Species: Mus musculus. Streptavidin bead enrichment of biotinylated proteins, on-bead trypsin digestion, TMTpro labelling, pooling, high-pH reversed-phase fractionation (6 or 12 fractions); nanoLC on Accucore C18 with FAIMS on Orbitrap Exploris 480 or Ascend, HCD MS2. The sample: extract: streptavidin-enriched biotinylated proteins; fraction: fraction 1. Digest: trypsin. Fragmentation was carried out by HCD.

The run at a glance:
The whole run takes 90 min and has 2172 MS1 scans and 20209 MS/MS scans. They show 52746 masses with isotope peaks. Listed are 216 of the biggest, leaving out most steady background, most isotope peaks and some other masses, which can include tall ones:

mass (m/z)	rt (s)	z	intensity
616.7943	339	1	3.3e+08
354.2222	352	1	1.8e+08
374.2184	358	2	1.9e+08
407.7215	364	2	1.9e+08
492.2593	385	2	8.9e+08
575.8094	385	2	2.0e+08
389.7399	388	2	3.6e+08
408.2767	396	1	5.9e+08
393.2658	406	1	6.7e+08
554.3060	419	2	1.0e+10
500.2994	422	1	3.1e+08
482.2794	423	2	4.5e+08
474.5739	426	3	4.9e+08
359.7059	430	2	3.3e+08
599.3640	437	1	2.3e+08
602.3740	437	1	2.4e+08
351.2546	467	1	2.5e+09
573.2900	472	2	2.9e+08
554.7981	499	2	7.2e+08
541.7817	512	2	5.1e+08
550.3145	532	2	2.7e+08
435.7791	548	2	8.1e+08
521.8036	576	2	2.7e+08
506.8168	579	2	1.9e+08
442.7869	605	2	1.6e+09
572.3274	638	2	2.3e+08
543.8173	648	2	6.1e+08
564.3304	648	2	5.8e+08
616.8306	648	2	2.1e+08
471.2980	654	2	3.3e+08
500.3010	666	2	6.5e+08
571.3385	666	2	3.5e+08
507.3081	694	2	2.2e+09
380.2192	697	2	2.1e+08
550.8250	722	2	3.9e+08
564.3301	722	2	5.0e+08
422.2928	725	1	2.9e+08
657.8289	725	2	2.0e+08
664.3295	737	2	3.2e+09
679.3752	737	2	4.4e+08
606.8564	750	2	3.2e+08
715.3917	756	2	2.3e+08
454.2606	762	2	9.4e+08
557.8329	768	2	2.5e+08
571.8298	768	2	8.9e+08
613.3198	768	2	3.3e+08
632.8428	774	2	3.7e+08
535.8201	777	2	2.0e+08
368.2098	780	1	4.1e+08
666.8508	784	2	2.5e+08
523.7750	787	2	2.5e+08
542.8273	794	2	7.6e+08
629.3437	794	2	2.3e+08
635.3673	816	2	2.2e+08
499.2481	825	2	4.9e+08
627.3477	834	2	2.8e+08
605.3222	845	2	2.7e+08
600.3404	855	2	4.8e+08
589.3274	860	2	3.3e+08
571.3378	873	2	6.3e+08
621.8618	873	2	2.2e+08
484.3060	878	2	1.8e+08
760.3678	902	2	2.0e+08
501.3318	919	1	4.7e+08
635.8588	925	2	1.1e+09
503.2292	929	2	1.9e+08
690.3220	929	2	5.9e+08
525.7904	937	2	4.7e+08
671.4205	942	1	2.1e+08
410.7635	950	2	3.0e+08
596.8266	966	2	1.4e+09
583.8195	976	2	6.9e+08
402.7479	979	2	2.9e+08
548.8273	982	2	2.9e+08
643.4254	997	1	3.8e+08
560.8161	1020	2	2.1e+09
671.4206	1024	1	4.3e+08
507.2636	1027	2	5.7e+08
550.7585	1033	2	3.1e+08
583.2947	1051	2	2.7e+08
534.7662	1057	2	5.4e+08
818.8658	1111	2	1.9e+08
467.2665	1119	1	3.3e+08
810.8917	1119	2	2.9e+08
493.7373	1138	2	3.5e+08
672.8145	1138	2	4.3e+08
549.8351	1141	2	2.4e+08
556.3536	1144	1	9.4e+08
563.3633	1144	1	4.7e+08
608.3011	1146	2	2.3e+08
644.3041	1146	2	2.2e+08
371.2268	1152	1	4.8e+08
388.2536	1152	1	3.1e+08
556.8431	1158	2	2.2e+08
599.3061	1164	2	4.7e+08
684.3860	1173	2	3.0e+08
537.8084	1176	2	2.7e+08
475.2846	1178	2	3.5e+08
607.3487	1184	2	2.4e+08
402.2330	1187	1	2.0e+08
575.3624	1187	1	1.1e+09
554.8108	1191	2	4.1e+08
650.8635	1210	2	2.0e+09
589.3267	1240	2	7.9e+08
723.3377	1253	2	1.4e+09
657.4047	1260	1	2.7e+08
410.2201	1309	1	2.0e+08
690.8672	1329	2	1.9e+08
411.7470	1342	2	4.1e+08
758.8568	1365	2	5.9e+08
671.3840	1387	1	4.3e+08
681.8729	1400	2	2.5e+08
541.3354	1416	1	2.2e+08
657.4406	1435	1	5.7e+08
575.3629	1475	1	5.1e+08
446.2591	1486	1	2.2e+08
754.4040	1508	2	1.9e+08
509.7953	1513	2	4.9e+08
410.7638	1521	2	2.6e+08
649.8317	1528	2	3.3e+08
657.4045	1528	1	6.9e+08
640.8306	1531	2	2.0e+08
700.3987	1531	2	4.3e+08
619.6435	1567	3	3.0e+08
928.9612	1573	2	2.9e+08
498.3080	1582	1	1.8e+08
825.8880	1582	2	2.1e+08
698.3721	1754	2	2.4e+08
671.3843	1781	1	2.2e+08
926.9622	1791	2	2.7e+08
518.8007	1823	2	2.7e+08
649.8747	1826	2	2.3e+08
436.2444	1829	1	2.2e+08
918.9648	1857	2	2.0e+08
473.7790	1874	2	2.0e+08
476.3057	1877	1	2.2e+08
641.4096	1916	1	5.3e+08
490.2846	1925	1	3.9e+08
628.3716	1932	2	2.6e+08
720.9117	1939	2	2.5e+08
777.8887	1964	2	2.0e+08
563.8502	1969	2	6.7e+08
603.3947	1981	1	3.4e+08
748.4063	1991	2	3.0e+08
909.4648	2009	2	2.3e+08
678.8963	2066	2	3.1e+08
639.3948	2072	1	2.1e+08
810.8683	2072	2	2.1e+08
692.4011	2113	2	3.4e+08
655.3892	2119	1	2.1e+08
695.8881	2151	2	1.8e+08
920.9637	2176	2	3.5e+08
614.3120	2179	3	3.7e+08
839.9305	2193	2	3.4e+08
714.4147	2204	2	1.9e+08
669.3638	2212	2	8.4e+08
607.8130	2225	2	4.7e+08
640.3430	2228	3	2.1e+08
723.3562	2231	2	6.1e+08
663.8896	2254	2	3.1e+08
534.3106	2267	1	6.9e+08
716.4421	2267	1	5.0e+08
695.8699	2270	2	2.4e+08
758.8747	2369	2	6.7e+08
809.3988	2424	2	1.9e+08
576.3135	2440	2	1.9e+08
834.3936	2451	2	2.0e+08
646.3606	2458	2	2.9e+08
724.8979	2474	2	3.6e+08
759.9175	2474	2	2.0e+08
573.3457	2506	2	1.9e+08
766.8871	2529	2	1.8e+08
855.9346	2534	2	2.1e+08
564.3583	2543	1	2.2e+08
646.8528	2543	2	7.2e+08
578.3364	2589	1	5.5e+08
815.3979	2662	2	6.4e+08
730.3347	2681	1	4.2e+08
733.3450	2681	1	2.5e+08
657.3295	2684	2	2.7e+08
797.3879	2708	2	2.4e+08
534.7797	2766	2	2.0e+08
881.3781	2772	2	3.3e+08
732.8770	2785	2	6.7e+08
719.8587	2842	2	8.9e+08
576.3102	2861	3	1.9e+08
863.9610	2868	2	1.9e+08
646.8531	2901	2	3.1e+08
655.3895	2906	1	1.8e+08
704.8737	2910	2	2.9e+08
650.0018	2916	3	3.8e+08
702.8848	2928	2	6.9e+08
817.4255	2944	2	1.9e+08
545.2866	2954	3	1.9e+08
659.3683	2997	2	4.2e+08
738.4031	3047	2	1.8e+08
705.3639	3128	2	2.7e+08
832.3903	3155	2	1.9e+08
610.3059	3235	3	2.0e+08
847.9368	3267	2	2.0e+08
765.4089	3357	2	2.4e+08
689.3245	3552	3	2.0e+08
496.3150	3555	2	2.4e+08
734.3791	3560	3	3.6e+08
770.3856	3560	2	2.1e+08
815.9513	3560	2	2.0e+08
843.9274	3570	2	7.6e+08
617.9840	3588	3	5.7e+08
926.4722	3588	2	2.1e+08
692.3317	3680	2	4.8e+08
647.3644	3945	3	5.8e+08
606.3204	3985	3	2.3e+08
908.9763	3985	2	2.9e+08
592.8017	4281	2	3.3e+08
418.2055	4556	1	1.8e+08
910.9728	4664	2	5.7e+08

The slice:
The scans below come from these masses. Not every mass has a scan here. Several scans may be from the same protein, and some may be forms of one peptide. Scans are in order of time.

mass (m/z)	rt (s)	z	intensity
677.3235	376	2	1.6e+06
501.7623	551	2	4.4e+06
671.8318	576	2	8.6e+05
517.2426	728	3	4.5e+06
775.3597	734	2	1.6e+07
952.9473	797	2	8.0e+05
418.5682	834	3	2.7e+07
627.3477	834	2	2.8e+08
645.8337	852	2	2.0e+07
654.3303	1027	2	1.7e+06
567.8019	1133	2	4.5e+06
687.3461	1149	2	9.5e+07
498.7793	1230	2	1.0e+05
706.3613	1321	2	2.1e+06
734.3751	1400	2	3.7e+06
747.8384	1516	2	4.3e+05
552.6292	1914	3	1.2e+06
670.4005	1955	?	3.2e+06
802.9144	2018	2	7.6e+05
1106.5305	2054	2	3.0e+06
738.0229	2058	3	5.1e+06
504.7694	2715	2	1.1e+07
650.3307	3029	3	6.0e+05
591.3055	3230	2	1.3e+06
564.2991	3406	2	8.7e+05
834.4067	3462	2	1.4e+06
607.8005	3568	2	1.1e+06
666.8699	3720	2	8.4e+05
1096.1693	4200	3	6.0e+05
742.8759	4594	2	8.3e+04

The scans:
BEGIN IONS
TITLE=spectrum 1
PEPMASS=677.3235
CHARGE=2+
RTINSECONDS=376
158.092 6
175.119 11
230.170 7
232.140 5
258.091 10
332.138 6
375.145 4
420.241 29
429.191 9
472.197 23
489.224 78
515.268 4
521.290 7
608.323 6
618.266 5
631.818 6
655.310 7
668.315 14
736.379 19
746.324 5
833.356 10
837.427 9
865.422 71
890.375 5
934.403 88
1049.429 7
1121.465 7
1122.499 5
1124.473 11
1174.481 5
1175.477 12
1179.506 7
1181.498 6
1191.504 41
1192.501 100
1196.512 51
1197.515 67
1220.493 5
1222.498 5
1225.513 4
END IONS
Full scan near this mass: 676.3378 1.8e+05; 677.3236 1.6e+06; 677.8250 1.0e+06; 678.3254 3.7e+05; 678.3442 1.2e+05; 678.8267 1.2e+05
Call: (+304.21)-DTSQEPC(+57.02)GR
Match confidence: firm
Protein: Ankyrin-3 (Ank3, G5E8K5)
Ion assignments:
158.092 y1-NH3
175.119 y1
232.140 y2
258.091 int. PC(+57.02)
375.145 y3-NH3
420.241 b1
472.197 y4-NH3
489.224 y4
521.290 b2
608.323 b3
618.266 y5
668.315 precursor-H2O 2+
736.379 b4
746.324 y6
833.356 y7
837.427 a5
865.422 b5
934.403 y8
1122.499 b7

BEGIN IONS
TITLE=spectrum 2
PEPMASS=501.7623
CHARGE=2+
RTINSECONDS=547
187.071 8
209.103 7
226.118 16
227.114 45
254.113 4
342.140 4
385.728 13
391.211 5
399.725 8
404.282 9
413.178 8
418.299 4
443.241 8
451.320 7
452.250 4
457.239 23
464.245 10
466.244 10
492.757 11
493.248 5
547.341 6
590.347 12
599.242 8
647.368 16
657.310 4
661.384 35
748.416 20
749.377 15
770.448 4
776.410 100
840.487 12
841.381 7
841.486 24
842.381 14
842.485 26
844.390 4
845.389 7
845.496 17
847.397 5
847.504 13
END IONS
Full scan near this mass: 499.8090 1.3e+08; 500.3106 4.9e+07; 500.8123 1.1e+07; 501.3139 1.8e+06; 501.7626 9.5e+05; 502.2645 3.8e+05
Call: (+304.21)-VGEGEHA
Match confidence: good
Protein: Serine hydrolase BPHL (Bphl, Q8R164)
Ion assignments:
187.071 int. GE
209.103 y2-H2O
227.114 y2
404.282 b1
413.178 y4
457.239 b6 2+
492.757 precursor-H2O 2+
493.248 precursor-NH3 2+
590.347 b3
599.242 y6
647.368 b4
748.416 a5
776.410 b5

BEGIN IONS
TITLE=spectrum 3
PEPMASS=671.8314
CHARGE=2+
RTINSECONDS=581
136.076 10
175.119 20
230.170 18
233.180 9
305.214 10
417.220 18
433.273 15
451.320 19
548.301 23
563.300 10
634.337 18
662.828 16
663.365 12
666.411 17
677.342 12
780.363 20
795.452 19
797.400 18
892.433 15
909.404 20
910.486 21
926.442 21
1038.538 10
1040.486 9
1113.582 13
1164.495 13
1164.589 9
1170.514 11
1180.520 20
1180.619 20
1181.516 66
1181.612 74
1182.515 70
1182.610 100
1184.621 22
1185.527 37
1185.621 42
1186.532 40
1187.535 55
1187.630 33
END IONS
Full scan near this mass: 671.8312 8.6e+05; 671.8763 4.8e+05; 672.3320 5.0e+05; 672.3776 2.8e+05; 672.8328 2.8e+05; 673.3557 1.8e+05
Call: (+304.21)-EEAYENQR
Match confidence: firm
Protein: Tectonin beta-propeller repeat-containing protein 1 (Tecpr1, Q80VP0)
Ion assignments:
136.076 Imm-Y
175.119 y1
305.214 tag ion
417.220 y3
563.300 b2
634.337 b3
662.828 precursor-H2O 2+
780.363 y6
797.400 b4
909.404 y7
926.442 b5
1040.486 b6

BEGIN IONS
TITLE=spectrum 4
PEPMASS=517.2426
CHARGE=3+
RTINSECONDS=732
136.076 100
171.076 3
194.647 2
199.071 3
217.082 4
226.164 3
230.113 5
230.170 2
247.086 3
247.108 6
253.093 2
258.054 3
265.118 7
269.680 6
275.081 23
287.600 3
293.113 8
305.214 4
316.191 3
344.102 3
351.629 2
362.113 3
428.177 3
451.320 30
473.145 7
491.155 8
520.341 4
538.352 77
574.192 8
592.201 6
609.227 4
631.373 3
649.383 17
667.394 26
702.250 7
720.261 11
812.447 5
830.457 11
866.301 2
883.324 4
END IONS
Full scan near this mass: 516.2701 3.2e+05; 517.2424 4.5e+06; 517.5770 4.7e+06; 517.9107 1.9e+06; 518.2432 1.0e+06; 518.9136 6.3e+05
Call: NC(+57.02)SETQYESK(+304.21)
Match confidence: firm
Protein: 14-3-3 protein gamma (Ywhag, P61982)
Ion assignments:
136.076 Imm-Y
199.071 int. SE-H2O
217.082 int. SE
226.164 y1 2+
230.113 int. TQ
247.086 a2
258.054 b2-NH3
265.118 int. YE-CO
269.680 y2 2+
275.081 b2
293.113 int. YE
305.214 tag ion
344.102 b3-H2O
362.113 b3
451.320 y1
473.145 b4-H2O
491.155 b4
520.341 y2-H2O
538.352 y2
574.192 b5-H2O
592.201 b5
649.383 y3-H2O
667.394 y3
702.250 b6-H2O
720.261 b6
812.447 y4-H2O
830.457 y4
866.301 b7-NH3
883.324 b7

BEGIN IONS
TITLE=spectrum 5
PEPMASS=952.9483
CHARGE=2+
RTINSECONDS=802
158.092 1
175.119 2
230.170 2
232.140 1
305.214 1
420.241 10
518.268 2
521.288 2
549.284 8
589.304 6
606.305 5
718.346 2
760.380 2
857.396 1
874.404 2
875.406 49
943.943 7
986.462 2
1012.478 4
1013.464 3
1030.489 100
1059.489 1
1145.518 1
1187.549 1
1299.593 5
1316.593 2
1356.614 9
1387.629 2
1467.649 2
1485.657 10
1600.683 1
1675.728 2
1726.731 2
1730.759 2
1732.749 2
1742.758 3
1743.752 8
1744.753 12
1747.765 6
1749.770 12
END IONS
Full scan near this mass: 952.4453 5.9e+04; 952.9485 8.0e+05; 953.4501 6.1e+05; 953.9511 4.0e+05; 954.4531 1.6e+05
Call: (+304.21)-DEGPGDPSQEAGTQGR
Match confidence: firm
Protein: Opioid growth factor receptor (Ogfr, Q99PG2)
Ion assignments:
158.092 y1-NH3
175.119 y1
232.140 y2
305.214 tag ion
420.241 b1
518.268 y5
521.288 a2
549.284 b2
589.304 y6
606.305 b3
718.346 y7
760.380 b5
857.396 b6-H2O
875.406 b6
943.943 precursor-H2O 2+
1012.478 y10-H2O
1013.464 y10-NH3
1030.489 y10
1059.489 b8
1145.518 y11
1187.549 b9
1299.593 y13
1316.593 b10
1356.614 y14
1387.629 b11
1467.649 y15-H2O
1485.657 y15

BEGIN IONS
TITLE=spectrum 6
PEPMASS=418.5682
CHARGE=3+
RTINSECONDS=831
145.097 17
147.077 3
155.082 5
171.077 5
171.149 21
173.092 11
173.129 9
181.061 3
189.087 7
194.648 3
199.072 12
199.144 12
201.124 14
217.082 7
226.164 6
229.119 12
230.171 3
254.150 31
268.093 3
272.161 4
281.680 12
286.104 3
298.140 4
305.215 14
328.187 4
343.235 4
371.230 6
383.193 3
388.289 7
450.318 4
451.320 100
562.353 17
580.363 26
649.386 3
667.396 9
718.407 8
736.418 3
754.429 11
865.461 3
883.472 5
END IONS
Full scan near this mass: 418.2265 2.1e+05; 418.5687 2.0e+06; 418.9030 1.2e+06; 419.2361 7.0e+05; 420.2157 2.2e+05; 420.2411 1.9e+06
Call: ATVVESSEK(+304.21)
Match confidence: firm
Protein: 14-3-3 protein gamma (Ywhag, P61982)
Ion assignments:
145.097 a2
155.082 b2-H2O
171.149 int. VV-CO
173.092 b2
173.129 int. TV-CO
189.087 int. ES-CO
199.072 int. ES-H2O
199.144 int. VV
201.124 int. TV
217.082 int. ES
226.164 y1 2+
229.119 int. VE
254.150 b3-H2O
272.161 b3
281.680 y2-H2O 2+
305.215 tag ion
328.187 y6 3+
343.235 a4
371.230 b4
451.320 y1
562.353 y2-H2O
580.363 y2
649.386 y3-H2O
667.396 y3
736.418 y4-H2O
754.429 y4
865.461 y5-H2O
883.472 y5

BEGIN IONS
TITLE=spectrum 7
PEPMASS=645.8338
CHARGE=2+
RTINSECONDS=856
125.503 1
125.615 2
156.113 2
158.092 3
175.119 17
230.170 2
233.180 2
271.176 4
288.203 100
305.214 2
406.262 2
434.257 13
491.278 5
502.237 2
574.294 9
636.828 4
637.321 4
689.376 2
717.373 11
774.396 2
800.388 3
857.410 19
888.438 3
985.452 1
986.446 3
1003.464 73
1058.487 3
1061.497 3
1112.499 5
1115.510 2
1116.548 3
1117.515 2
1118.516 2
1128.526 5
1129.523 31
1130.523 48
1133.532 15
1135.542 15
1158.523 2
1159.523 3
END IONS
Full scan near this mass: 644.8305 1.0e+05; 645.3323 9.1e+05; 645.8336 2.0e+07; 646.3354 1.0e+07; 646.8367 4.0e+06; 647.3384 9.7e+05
Call: (+304.21)-EGPEGNDIR
Match confidence: firm
Protein: AMP deaminase 2 (Ampd2, Q9DBT5) (or a close relative)
Ion assignments:
158.092 y1-NH3
175.119 y1
271.176 y2-NH3
288.203 y2
305.214 tag ion
406.262 a1
434.257 b1
491.278 b2
574.294 y5
636.828 precursor-H2O 2+
637.321 precursor-NH3 2+
689.376 a4
717.373 b4
774.396 b5
800.388 y7
857.410 y8
888.438 b6
985.452 b7-H2O
986.446 b7-NH3
1003.464 b7
1116.548 b8

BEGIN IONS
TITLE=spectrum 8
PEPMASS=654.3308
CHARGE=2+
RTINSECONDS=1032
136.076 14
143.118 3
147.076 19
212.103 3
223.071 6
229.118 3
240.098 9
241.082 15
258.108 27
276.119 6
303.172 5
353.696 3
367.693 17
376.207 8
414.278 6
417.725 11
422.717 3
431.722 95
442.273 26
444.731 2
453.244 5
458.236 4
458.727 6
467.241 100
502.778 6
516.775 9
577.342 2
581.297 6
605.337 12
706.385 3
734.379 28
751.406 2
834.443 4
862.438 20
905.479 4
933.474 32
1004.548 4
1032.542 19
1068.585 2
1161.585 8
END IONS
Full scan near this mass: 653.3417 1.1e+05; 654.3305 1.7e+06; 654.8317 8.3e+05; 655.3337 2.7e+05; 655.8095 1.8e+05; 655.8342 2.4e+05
Call: (+304.21)-HYEQAVEQ
Match confidence: firm
Protein: Tectonin beta-propeller repeat-containing protein 1 (Tecpr1, Q80VP0)
Ion assignments:
136.076 Imm-Y
147.076 y1
229.118 int. VE
258.108 y2-H2O
276.119 y2
414.278 a1
422.717 b4-H2O 2+
431.722 b4 2+
442.273 b1
458.236 b5-H2O 2+
458.727 b5-NH3 2+
467.241 b5 2+
516.775 b6 2+
577.342 a2
581.297 b7 2+
605.337 b2
706.385 a3
734.379 b3
834.443 a4
862.438 b4
905.479 a5
933.474 b5
1004.548 a6
1032.542 b6
1161.585 b7

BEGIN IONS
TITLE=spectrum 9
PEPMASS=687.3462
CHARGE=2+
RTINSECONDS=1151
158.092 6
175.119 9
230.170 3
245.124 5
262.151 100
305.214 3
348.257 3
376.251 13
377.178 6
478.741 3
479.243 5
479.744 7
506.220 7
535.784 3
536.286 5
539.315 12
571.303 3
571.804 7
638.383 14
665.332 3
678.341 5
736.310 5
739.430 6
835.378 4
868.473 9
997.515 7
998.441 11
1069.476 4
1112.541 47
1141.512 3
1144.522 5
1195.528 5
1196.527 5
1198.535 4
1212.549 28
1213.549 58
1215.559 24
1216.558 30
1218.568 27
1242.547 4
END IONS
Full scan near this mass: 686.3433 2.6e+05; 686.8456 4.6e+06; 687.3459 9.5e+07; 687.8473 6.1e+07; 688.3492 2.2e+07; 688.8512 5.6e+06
Call: (+304.21)-AYVTEEDSR
Match confidence: firm
Protein: Serine hydrolase BPHL (Bphl, Q8R164)
Ion assignments:
158.092 y1-NH3
175.119 y1
245.124 y2-NH3
262.151 y2
305.214 tag ion
348.257 a1
376.251 b1
377.178 y3
506.220 y4
539.315 b2
638.383 b3
678.341 precursor-H2O 2+
736.310 y6
739.430 b4
835.378 y7
868.473 b5
997.515 b6
998.441 y8
1112.541 b7

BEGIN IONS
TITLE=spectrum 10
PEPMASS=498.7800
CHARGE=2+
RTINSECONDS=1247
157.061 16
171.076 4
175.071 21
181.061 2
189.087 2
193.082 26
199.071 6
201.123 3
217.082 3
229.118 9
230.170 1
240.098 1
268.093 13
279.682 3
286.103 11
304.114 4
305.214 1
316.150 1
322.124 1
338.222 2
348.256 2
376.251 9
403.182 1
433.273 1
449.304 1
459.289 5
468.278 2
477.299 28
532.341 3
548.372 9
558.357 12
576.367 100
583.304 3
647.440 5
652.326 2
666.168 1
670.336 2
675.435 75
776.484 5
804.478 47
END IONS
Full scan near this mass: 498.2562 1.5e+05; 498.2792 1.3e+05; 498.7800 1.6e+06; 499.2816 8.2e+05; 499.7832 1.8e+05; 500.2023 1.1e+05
Call: (+304.21)-ATVVESS
Match confidence: firm
Protein: 14-3-3 protein gamma (Ywhag, P61982) (or a close relative)
Ion assignments:
175.071 y2-H2O
189.087 int. ES-CO
193.082 y2
199.071 int. ES-H2O
201.123 int. TV
217.082 int. ES
229.118 int. VE
304.114 y3-H2O
305.214 tag ion
316.150 int. VES
322.124 y3
348.256 a1
376.251 b1
403.182 y4-H2O
449.304 a2
459.289 b2-H2O
477.299 b2
548.372 a3
558.357 b3-H2O
576.367 b3
647.440 a4
675.435 b4
776.484 a5
804.478 b5

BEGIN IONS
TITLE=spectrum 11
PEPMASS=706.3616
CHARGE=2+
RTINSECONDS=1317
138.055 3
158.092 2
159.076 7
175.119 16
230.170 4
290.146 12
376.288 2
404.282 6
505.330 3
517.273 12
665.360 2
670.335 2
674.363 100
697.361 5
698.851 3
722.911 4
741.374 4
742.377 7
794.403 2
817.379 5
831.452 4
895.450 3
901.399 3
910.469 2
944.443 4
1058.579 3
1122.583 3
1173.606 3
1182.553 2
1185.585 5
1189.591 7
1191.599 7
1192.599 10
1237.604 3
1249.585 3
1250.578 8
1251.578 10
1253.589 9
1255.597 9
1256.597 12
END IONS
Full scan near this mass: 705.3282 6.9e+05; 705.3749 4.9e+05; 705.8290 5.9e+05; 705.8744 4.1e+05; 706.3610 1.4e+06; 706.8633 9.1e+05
Call: (+304.21)-SLC(+57.02)ESEQVR
Match confidence: good
Protein: Synaptic plasticity regulator PANTS (Q3U595)
Ion assignments:
158.092 y1-NH3
175.119 y1
505.330 b2
665.360 b3
697.361 precursor-H2O 2+
794.403 b4
1237.604 b8

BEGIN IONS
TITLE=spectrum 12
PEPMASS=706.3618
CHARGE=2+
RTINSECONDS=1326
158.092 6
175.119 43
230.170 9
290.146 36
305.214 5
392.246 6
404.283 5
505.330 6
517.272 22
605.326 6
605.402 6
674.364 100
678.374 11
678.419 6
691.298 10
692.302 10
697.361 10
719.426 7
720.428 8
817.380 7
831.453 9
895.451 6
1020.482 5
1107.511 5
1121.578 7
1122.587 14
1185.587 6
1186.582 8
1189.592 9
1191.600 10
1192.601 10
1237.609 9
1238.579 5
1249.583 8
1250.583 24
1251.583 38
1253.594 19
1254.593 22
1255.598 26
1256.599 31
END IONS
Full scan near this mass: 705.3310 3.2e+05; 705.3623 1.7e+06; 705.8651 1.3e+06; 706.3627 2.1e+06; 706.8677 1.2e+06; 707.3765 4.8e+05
Same precursor as scan 11 and at about the same time. Shared peaks include that scan's b2, b8 and y1.
Call: (+304.21)-SLC(+57.02)ESEQVR
Match confidence: good
Protein: Synaptic plasticity regulator PANTS (Q3U595)
Ion assignments:
158.092 y1-NH3
175.119 y1
305.214 tag ion
392.246 b1
505.330 b2
697.361 precursor-H2O 2+
1020.482 y8
1237.609 b8

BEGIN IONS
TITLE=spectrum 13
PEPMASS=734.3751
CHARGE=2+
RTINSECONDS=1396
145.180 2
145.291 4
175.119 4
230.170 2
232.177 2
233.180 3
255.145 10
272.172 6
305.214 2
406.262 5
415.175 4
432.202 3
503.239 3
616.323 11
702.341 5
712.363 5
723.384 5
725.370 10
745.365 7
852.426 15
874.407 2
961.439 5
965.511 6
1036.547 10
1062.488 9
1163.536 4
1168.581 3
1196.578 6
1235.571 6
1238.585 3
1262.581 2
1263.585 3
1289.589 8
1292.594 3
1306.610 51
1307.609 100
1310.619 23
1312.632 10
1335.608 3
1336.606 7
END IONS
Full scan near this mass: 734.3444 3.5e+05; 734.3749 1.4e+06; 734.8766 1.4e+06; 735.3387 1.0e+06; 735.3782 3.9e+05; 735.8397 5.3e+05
Call: (+304.21)-TTSEELAC(+57.02)PR
Match confidence: firm
Protein: Exportin-6 (Xpo6, Q924Z6)
Ion assignments:
175.119 y1
255.145 y2-NH3
272.172 y2
305.214 tag ion
406.262 b1
415.175 y3-NH3
432.202 y3
503.239 y4
616.323 y5
723.384 b4
725.370 precursor-H2O 2+
745.365 y6
852.426 b5
874.407 y7
961.439 y8
965.511 b6
1036.547 b7
1062.488 y9
1168.581 a8
1196.578 b8

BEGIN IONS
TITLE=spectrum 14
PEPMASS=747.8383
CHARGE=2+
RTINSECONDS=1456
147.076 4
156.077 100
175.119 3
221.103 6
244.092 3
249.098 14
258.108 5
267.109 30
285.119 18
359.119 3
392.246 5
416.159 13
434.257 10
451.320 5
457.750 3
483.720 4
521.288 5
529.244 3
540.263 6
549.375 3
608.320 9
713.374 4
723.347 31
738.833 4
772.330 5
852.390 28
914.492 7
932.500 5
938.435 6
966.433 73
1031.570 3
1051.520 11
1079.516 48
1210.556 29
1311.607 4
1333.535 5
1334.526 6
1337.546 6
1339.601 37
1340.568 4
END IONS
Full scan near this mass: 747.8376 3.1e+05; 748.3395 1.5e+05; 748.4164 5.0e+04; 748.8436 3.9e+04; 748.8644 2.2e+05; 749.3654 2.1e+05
Call: (+304.21)-ESSDENLMEH
Match confidence: firm
Protein: Bone morphogenetic protein receptor type-2 (Bmpr2, O35607)
Ion assignments:
156.077 y1
244.092 int. EN
267.109 y2-H2O
285.119 y2
359.119 int. DEN
416.159 y3
434.257 b1
521.288 b2
529.244 y4
608.320 b3
723.347 b4
738.833 precursor-H2O 2+
772.330 y6
852.390 b5
938.435 a6
966.433 b6
1051.520 a7
1079.516 b7
1210.556 b8
1311.607 a9
1339.601 b9

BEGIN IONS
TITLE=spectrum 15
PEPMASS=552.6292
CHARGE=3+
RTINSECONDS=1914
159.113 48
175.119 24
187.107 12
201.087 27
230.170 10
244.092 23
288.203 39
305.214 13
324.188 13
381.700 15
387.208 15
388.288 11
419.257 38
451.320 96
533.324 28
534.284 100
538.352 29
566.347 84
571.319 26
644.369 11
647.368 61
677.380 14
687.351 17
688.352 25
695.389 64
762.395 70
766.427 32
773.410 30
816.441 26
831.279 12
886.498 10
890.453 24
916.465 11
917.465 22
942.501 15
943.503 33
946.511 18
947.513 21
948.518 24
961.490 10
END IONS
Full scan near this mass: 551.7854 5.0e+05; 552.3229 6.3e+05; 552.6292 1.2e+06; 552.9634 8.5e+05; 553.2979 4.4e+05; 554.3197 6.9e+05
Call: (+304.21)-NDLDQAEDK(+304.21)
Match confidence: firm
Protein: Isoform 3 of Rab GTPase-activating protein 1-like (Rabgap1l, A6H6A9-3) (or a close relative)
Ion assignments:
201.087 int. AE
244.092 int. DQ
305.214 tag ion
419.257 b1
451.320 y1
534.284 b2
566.347 y2
647.368 b3
677.380 y3-H2O
695.389 y3
762.395 b4
766.427 y4
890.453 b5
961.490 b6

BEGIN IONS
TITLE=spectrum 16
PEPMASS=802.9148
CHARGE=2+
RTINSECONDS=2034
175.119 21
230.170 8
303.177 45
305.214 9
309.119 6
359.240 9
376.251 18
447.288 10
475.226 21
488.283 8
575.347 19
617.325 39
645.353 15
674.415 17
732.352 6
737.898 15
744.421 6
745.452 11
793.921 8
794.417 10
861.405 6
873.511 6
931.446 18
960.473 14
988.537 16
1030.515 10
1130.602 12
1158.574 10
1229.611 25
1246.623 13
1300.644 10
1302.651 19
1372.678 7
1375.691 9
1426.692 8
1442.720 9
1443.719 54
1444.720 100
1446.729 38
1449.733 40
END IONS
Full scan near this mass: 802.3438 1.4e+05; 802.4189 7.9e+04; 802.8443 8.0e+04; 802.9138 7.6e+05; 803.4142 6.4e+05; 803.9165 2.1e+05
Call: (+304.21)-PQDVGTLDGDQR
Match confidence: fair
Protein: Opioid growth factor receptor (Ogfr, Q99PG2), if the peptide is right
Ion assignments:
175.119 y1
303.177 y2
305.214 tag ion
475.226 y4
645.353 b3
744.421 b4
861.405 y8
960.473 y9
1130.602 b8
1302.651 b10

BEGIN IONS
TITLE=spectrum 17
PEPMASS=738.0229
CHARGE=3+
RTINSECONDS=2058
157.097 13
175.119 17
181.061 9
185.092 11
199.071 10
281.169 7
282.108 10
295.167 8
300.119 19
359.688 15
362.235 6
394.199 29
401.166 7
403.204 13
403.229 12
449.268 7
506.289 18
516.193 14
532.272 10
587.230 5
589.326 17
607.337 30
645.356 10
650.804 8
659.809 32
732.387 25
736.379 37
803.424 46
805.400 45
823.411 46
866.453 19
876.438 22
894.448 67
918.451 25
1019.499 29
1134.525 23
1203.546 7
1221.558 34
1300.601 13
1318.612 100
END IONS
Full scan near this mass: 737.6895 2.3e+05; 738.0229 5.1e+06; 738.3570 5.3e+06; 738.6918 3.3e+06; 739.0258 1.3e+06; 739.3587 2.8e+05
Call: (+304.21)-GSGTESAPSDTDASLEVER
Match confidence: firm
Protein: Tectonin beta-propeller repeat-containing protein 1 (Tecpr1, Q80VP0)
Ion assignments:
157.097 int. PS-CO
175.119 y1
185.092 int. PS
282.108 int. PSD-H2O
300.119 int. PSD
362.235 b1
401.166 int. PSDT
403.229 y3
449.268 b2
506.289 b3
516.193 int. PSDTD
532.272 y4
587.230 int. PSDTDA
589.326 b4-H2O
607.337 b4
645.356 y5
650.804 y12-H2O 2+
659.809 y12 2+
732.387 y6
736.379 b5
803.424 y7
805.400 b6-H2O
823.411 b6
866.453 a7
876.438 b7-H2O
894.448 b7
918.451 y8
1019.499 y9
1134.525 y10
1203.546 y11-H2O
1221.558 y11
1300.601 y12-H2O
1318.612 y12

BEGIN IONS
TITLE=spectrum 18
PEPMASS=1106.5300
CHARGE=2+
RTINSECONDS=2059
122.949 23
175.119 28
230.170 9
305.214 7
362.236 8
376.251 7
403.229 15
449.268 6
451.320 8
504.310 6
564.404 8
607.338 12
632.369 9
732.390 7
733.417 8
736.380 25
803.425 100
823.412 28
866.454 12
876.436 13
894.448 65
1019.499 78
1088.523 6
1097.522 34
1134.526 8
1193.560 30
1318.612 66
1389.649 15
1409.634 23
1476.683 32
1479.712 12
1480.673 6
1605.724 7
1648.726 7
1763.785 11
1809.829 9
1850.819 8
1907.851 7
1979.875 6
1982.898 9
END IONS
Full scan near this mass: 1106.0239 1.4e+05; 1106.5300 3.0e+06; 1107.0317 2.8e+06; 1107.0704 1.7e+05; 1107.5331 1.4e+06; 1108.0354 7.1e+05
Same neutral mass as scan 17, in a different charge state and at about the same time. Recurring here: scan 17's b7, y1, y3, y6, y7, y9, y10 and y12.
Call: (+304.21)-GSGTESAPSDTDASLEVER
Match confidence: firm
Protein: Tectonin beta-propeller repeat-containing protein 1 (Tecpr1, Q80VP0)
Ion assignments:
175.119 y1
305.214 tag ion
362.236 b1
403.229 y3
449.268 b2
607.338 b4
732.390 y6
736.380 b5
803.425 y7
823.412 b6
866.454 a7
876.436 b7-H2O
894.448 b7
1019.499 y9
1097.522 precursor-H2O 2+
1134.526 y10
1193.560 b10
1318.612 y12
1389.649 y13
1409.634 b12
1476.683 y14
1480.673 b13
1605.724 y15
1763.785 y17
1809.829 b16
1850.819 y18

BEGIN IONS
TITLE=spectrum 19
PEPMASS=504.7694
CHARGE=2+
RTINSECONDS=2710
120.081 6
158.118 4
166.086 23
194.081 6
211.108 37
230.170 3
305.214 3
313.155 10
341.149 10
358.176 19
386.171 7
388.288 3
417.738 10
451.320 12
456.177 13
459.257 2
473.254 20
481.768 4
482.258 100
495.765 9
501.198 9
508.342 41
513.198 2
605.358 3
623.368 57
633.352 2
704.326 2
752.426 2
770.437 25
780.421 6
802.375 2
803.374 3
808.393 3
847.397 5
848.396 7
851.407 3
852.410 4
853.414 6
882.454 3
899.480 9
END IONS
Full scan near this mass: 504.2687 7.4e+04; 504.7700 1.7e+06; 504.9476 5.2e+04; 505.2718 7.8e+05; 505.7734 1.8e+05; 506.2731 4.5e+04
Call: unassigned

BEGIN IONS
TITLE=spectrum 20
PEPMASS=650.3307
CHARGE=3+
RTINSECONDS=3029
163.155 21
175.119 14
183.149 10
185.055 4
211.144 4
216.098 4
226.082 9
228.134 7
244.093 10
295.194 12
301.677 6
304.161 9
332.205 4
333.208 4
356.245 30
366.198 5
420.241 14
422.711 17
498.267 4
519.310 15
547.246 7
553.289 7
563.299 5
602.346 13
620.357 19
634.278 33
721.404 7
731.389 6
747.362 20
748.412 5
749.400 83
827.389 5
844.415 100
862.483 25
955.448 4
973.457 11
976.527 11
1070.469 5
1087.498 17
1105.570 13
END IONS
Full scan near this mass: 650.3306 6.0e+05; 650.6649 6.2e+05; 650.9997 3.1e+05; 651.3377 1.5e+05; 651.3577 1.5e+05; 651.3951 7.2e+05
Call: (+304.21)-N(+0.98)VTELNEPLSNEER
Match confidence: firm
Protein: 14-3-3 protein gamma (Ywhag, P61982)
Ion assignments:
175.119 y1
183.149 int. PL-CO
211.144 int. PL
216.098 int. NE-CO
226.082 int. NE-H2O
228.134 int. LN
244.093 int. NE
304.161 y2
420.241 b1
422.711 y7 2+
519.310 b2
547.246 y4
602.346 b3-H2O
620.357 b3
634.278 y5
721.404 a4
731.389 b4-H2O
747.362 y6
749.400 b4
827.389 y7-NH3
844.415 y7
862.483 b5
955.448 y8-H2O
973.457 y8
976.527 b6
1070.469 y9-NH3
1087.498 y9
1105.570 b7

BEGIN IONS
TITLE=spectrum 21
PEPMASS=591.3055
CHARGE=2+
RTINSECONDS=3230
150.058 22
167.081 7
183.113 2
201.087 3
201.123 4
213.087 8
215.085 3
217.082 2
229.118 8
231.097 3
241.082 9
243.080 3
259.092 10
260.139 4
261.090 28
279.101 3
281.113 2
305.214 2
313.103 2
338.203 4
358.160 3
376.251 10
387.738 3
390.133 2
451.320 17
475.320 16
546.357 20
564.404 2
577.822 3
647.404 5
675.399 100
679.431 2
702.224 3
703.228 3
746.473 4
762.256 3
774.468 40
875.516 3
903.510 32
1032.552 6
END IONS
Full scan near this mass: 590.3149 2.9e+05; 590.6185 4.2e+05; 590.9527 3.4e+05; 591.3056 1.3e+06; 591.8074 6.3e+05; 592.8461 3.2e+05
Call: (+304.21)-AVAEVEEM
Match confidence: firm
Protein: Glycine amidinotransferase, mitochondrial (Gatm, Q9D964)
Ion assignments:
150.058 y1
201.087 int. AE
201.123 int. EV-CO
229.118 int. EV
231.097 int. EE-CO
241.082 int. EE-H2O
259.092 int. EE
261.090 y2-H2O
279.101 y2
305.214 tag ion
358.160 int. EVE
376.251 b1
390.133 y3-H2O
475.320 b2
546.357 b3
647.404 a4
675.399 b4
746.473 a5
774.468 b5
875.516 a6
903.510 b6
1032.552 b7

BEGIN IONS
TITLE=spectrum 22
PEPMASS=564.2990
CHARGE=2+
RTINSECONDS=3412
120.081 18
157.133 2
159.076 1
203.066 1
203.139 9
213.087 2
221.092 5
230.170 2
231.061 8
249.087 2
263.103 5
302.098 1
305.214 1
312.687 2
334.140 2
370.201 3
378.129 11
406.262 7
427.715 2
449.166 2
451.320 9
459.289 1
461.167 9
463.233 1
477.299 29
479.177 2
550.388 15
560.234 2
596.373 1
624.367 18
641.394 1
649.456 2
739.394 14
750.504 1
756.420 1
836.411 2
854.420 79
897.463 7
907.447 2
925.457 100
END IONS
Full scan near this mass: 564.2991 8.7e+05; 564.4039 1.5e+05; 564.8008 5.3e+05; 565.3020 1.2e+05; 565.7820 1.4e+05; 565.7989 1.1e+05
Call: (+304.21)-TAFDDAIA
Match confidence: firm
Protein: 14-3-3 protein gamma (Ywhag, P61982)
Ion assignments:
120.081 Imm-F
203.066 int. DD-CO
203.139 y2
231.061 int. DD
263.103 int. FD
302.098 int. DDA
305.214 tag ion
334.140 int. AFD
378.129 int. FDD
406.262 b1
449.166 int. AFDD
459.289 b2-H2O
477.299 b2
596.373 a3
624.367 b3
739.394 b4
836.411 b5-H2O
854.420 b5
897.463 a6
907.447 b6-H2O
925.457 b6

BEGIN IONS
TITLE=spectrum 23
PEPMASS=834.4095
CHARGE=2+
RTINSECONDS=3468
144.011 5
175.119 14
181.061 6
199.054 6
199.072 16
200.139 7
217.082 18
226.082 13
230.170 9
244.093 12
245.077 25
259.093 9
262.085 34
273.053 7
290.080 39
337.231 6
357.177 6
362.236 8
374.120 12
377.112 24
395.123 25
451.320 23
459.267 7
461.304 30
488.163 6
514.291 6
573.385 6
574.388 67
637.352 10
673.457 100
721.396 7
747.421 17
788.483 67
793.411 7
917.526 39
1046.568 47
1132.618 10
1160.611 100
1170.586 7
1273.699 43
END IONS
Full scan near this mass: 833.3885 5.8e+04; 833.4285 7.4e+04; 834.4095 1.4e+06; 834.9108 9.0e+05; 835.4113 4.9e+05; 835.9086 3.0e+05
Call: (+304.21)-GVLVDEENIC(+57.02)ES
Match confidence: firm
Protein: Vacuolar protein sorting-associated protein 41 homolog (Vps41, Q5KU39)
Ion assignments:
217.082 y2-H2O
226.082 int. EN-H2O
244.093 int. EN
245.077 int. DE
259.093 int. EE
262.085 int. C(+57.02)E-CO
290.080 int. C(+57.02)E
357.177 int. ENI
362.236 b1
374.120 int. DEE
377.112 y3-H2O
395.123 y3
461.304 b2
488.163 int. DEEN
574.388 b3
673.457 b4
788.483 b5
917.526 b6
1046.568 b7
1132.618 a8
1160.611 b8
1273.699 b9

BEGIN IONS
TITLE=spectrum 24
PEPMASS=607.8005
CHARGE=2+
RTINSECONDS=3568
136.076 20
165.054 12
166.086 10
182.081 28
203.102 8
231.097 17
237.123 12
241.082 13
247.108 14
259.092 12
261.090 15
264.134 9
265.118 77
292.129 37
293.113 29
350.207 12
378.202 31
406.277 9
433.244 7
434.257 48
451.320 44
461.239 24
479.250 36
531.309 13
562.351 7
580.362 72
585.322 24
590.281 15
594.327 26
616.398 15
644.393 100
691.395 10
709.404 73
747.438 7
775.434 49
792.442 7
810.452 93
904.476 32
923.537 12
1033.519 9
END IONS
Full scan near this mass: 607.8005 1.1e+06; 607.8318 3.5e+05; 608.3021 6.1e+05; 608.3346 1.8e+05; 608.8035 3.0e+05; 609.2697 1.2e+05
Call: (+304.21)-EPLMEEY
Match confidence: firm
Protein: AMP deaminase 2 (Ampd2, Q9DBT5) (or a close relative)
Ion assignments:
136.076 Imm-Y
182.081 y1
293.113 y2-H2O
434.257 b1
531.309 b2
616.398 a3
644.393 b3
747.438 a4
775.434 b4
904.476 b5
1033.519 b6

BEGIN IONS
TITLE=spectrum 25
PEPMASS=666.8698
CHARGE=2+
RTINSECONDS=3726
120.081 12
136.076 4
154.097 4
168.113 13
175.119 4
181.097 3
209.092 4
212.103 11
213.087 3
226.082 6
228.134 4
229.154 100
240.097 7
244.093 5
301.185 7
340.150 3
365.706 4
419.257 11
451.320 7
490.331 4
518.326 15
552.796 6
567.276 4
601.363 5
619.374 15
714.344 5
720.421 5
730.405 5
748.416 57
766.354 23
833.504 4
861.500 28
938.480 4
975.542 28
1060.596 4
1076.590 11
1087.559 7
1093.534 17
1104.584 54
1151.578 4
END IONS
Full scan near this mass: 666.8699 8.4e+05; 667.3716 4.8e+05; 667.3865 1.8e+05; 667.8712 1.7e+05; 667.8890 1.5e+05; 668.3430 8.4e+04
Call: (+304.21)-NVTELNEPL
Match confidence: firm
Protein: 14-3-3 protein gamma (Ywhag, P61982)
Ion assignments:
226.082 int. NE-H2O
228.134 int. LN
229.154 y2
244.093 int. NE
419.257 b1
490.331 a2
518.326 b2
601.363 b3-H2O
619.374 b3
720.421 a4
730.405 b4-H2O
748.416 b4
833.504 a5
861.500 b5
975.542 b6
1076.590 a7
1087.559 b7-NH3
1104.584 b7

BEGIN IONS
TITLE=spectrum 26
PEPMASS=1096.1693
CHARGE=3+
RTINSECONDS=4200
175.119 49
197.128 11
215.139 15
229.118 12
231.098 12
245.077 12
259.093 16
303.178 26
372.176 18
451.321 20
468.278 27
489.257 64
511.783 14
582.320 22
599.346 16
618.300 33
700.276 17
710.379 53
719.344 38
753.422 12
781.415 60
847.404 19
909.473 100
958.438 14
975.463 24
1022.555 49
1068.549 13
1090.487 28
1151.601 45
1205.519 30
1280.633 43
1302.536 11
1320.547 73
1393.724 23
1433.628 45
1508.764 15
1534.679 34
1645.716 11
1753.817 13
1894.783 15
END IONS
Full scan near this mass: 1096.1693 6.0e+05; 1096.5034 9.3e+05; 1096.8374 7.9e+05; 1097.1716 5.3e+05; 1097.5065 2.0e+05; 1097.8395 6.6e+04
Call: (+304.21)-YNQAQLEELDDETLDDDQQTEWQR
Match confidence: firm
Protein: Exportin-6 (Xpo6, Q924Z6)
Ion assignments:
175.119 y1
197.128 int. TL-H2O
215.139 int. TL
229.118 int. LD
231.098 int. ET
245.077 int. DE
259.093 int. EE
303.178 y2
372.176 int. LEE
468.278 b1
489.257 y3
582.320 b2
618.300 y4
710.379 b3
719.344 y5
753.422 a4
781.415 b4
847.404 y6
909.473 b5
958.438 y7-NH3
975.463 y7
1022.555 b6
1090.487 y8
1151.601 b7
1205.519 y9
1280.633 b8
1302.536 y10-H2O
1320.547 y10
1393.724 b9
1433.628 y11
1508.764 b10
1534.679 y12
1645.716 y13-H2O

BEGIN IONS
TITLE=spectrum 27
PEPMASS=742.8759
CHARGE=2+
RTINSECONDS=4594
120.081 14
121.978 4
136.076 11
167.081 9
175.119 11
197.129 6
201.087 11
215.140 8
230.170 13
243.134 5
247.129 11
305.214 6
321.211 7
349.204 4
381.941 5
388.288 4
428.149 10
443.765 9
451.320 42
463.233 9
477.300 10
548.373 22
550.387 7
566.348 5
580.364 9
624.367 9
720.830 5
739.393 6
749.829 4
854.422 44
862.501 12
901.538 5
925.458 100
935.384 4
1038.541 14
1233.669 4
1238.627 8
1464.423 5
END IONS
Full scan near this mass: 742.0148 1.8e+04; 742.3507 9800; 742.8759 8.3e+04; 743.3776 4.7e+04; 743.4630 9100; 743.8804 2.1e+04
Against scan 22, the neutral mass is about 357.15 Da heavier. The peaks in common include that scan's b2, b3, b4, b5 and b6.
Call: (+304.21)-TAFDDAIAELD
Match confidence: firm
Protein: 14-3-3 protein gamma (Ywhag, P61982)
Ion assignments:
120.081 Imm-F
201.087 int. AE
215.140 int. EL-CO
243.134 int. EL
247.129 y2
305.214 tag ion
477.300 b2
624.367 b3
739.393 b4
854.422 b5
925.458 b6
1038.541 b7
1238.627 b9

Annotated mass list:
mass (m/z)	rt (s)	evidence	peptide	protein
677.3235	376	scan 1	(+304.21)-DTSQEPC(+57.02)GR	Ank3
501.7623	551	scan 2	(+304.21)-VGEGEHA	Bphl
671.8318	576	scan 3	(+304.21)-EEAYENQR	Tecpr1
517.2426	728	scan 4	NC(+57.02)SETQYESK(+304.21)	Ywhag
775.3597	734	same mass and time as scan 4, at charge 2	NC(+57.02)SETQYESK(+304.21)	Ywhag
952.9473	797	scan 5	(+304.21)-DEGPGDPSQEAGTQGR	Ogfr
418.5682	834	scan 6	ATVVESSEK(+304.21)	Ywhag
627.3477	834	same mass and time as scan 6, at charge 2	ATVVESSEK(+304.21)	Ywhag
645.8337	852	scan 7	(+304.21)-EGPEGNDIR	Ampd2 (or a close relative)
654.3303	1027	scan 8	(+304.21)-HYEQAVEQ	Tecpr1
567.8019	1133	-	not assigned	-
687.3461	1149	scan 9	(+304.21)-AYVTEEDSR	Bphl
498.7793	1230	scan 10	(+304.21)-ATVVESS	Ywhag (or a close relative)
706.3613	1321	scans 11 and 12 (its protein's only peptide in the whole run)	(+304.21)-SLC(+57.02)ESEQVR	Synaptic plasticity regulator PANTS (Q3U595) (rests on one peptide)
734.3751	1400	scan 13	(+304.21)-TTSEELAC(+57.02)PR	Xpo6
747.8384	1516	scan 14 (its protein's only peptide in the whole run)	(+304.21)-ESSDENLMEH	Bmpr2 (rests on one peptide)
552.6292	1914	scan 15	(+304.21)-NDLDQAEDK(+304.21)	Rabgap1l (or a close relative)
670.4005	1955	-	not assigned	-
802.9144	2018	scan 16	(+304.21)-PQDVGTLDGDQR (uncertain)	Ogfr, if the peptide is right
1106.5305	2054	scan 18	(+304.21)-GSGTESAPSDTDASLEVER	Tecpr1
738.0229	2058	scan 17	(+304.21)-GSGTESAPSDTDASLEVER	Tecpr1
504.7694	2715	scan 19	not assigned	-
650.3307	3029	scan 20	(+304.21)-N(+0.98)VTELNEPLSNEER	Ywhag
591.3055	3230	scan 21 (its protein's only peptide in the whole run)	(+304.21)-AVAEVEEM	Gatm (rests on one peptide)
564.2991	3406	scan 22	(+304.21)-TAFDDAIA	Ywhag
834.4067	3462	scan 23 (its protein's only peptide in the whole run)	(+304.21)-GVLVDEENIC(+57.02)ES	Vps41 (rests on one peptide)
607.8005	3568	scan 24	(+304.21)-EPLMEEY	Ampd2 (or a close relative)
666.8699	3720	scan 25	(+304.21)-NVTELNEPL	Ywhag
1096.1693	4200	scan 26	(+304.21)-YNQAQLEELDDETLDDDQQTEWQR	Xpo6
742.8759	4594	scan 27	(+304.21)-TAFDDAIAELD	Ywhag

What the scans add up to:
- Scans 2 and 9: 2 peptides of Serine hydrolase BPHL (Bphl, Q8R164). These scans cover residues 56-62 and 166-174 of its 291 residues.
- Scans 3, 8, 17 and 18: 3 peptides of Tectonin beta-propeller repeat-containing protein 1 (Tecpr1, Q80VP0). These scans cover residues 69-76, 405-423 and 604-611 of its 1166 residues.
- Scans 4, 6, 10, 20, 22, 25 and 27: 7 peptides of 14-3-3 protein gamma (Ywhag, P61982). These scans cover residues 29-42, 111-120, 144-152 and 199-209 of its 247 residues. 1 of the peptides could also come from a close relative.
- Scans 7 and 24: 2 peptides of AMP deaminase 2 (Ampd2, Q9DBT5). These scans cover residues 720-726 and 769-777 of its 824 residues. Each could also come from a close relative.
- Scans 13 and 26: 2 peptides of Exportin-6 (Xpo6, Q924Z6). These scans cover residues 152-161 and 465-488 of its 1125 residues.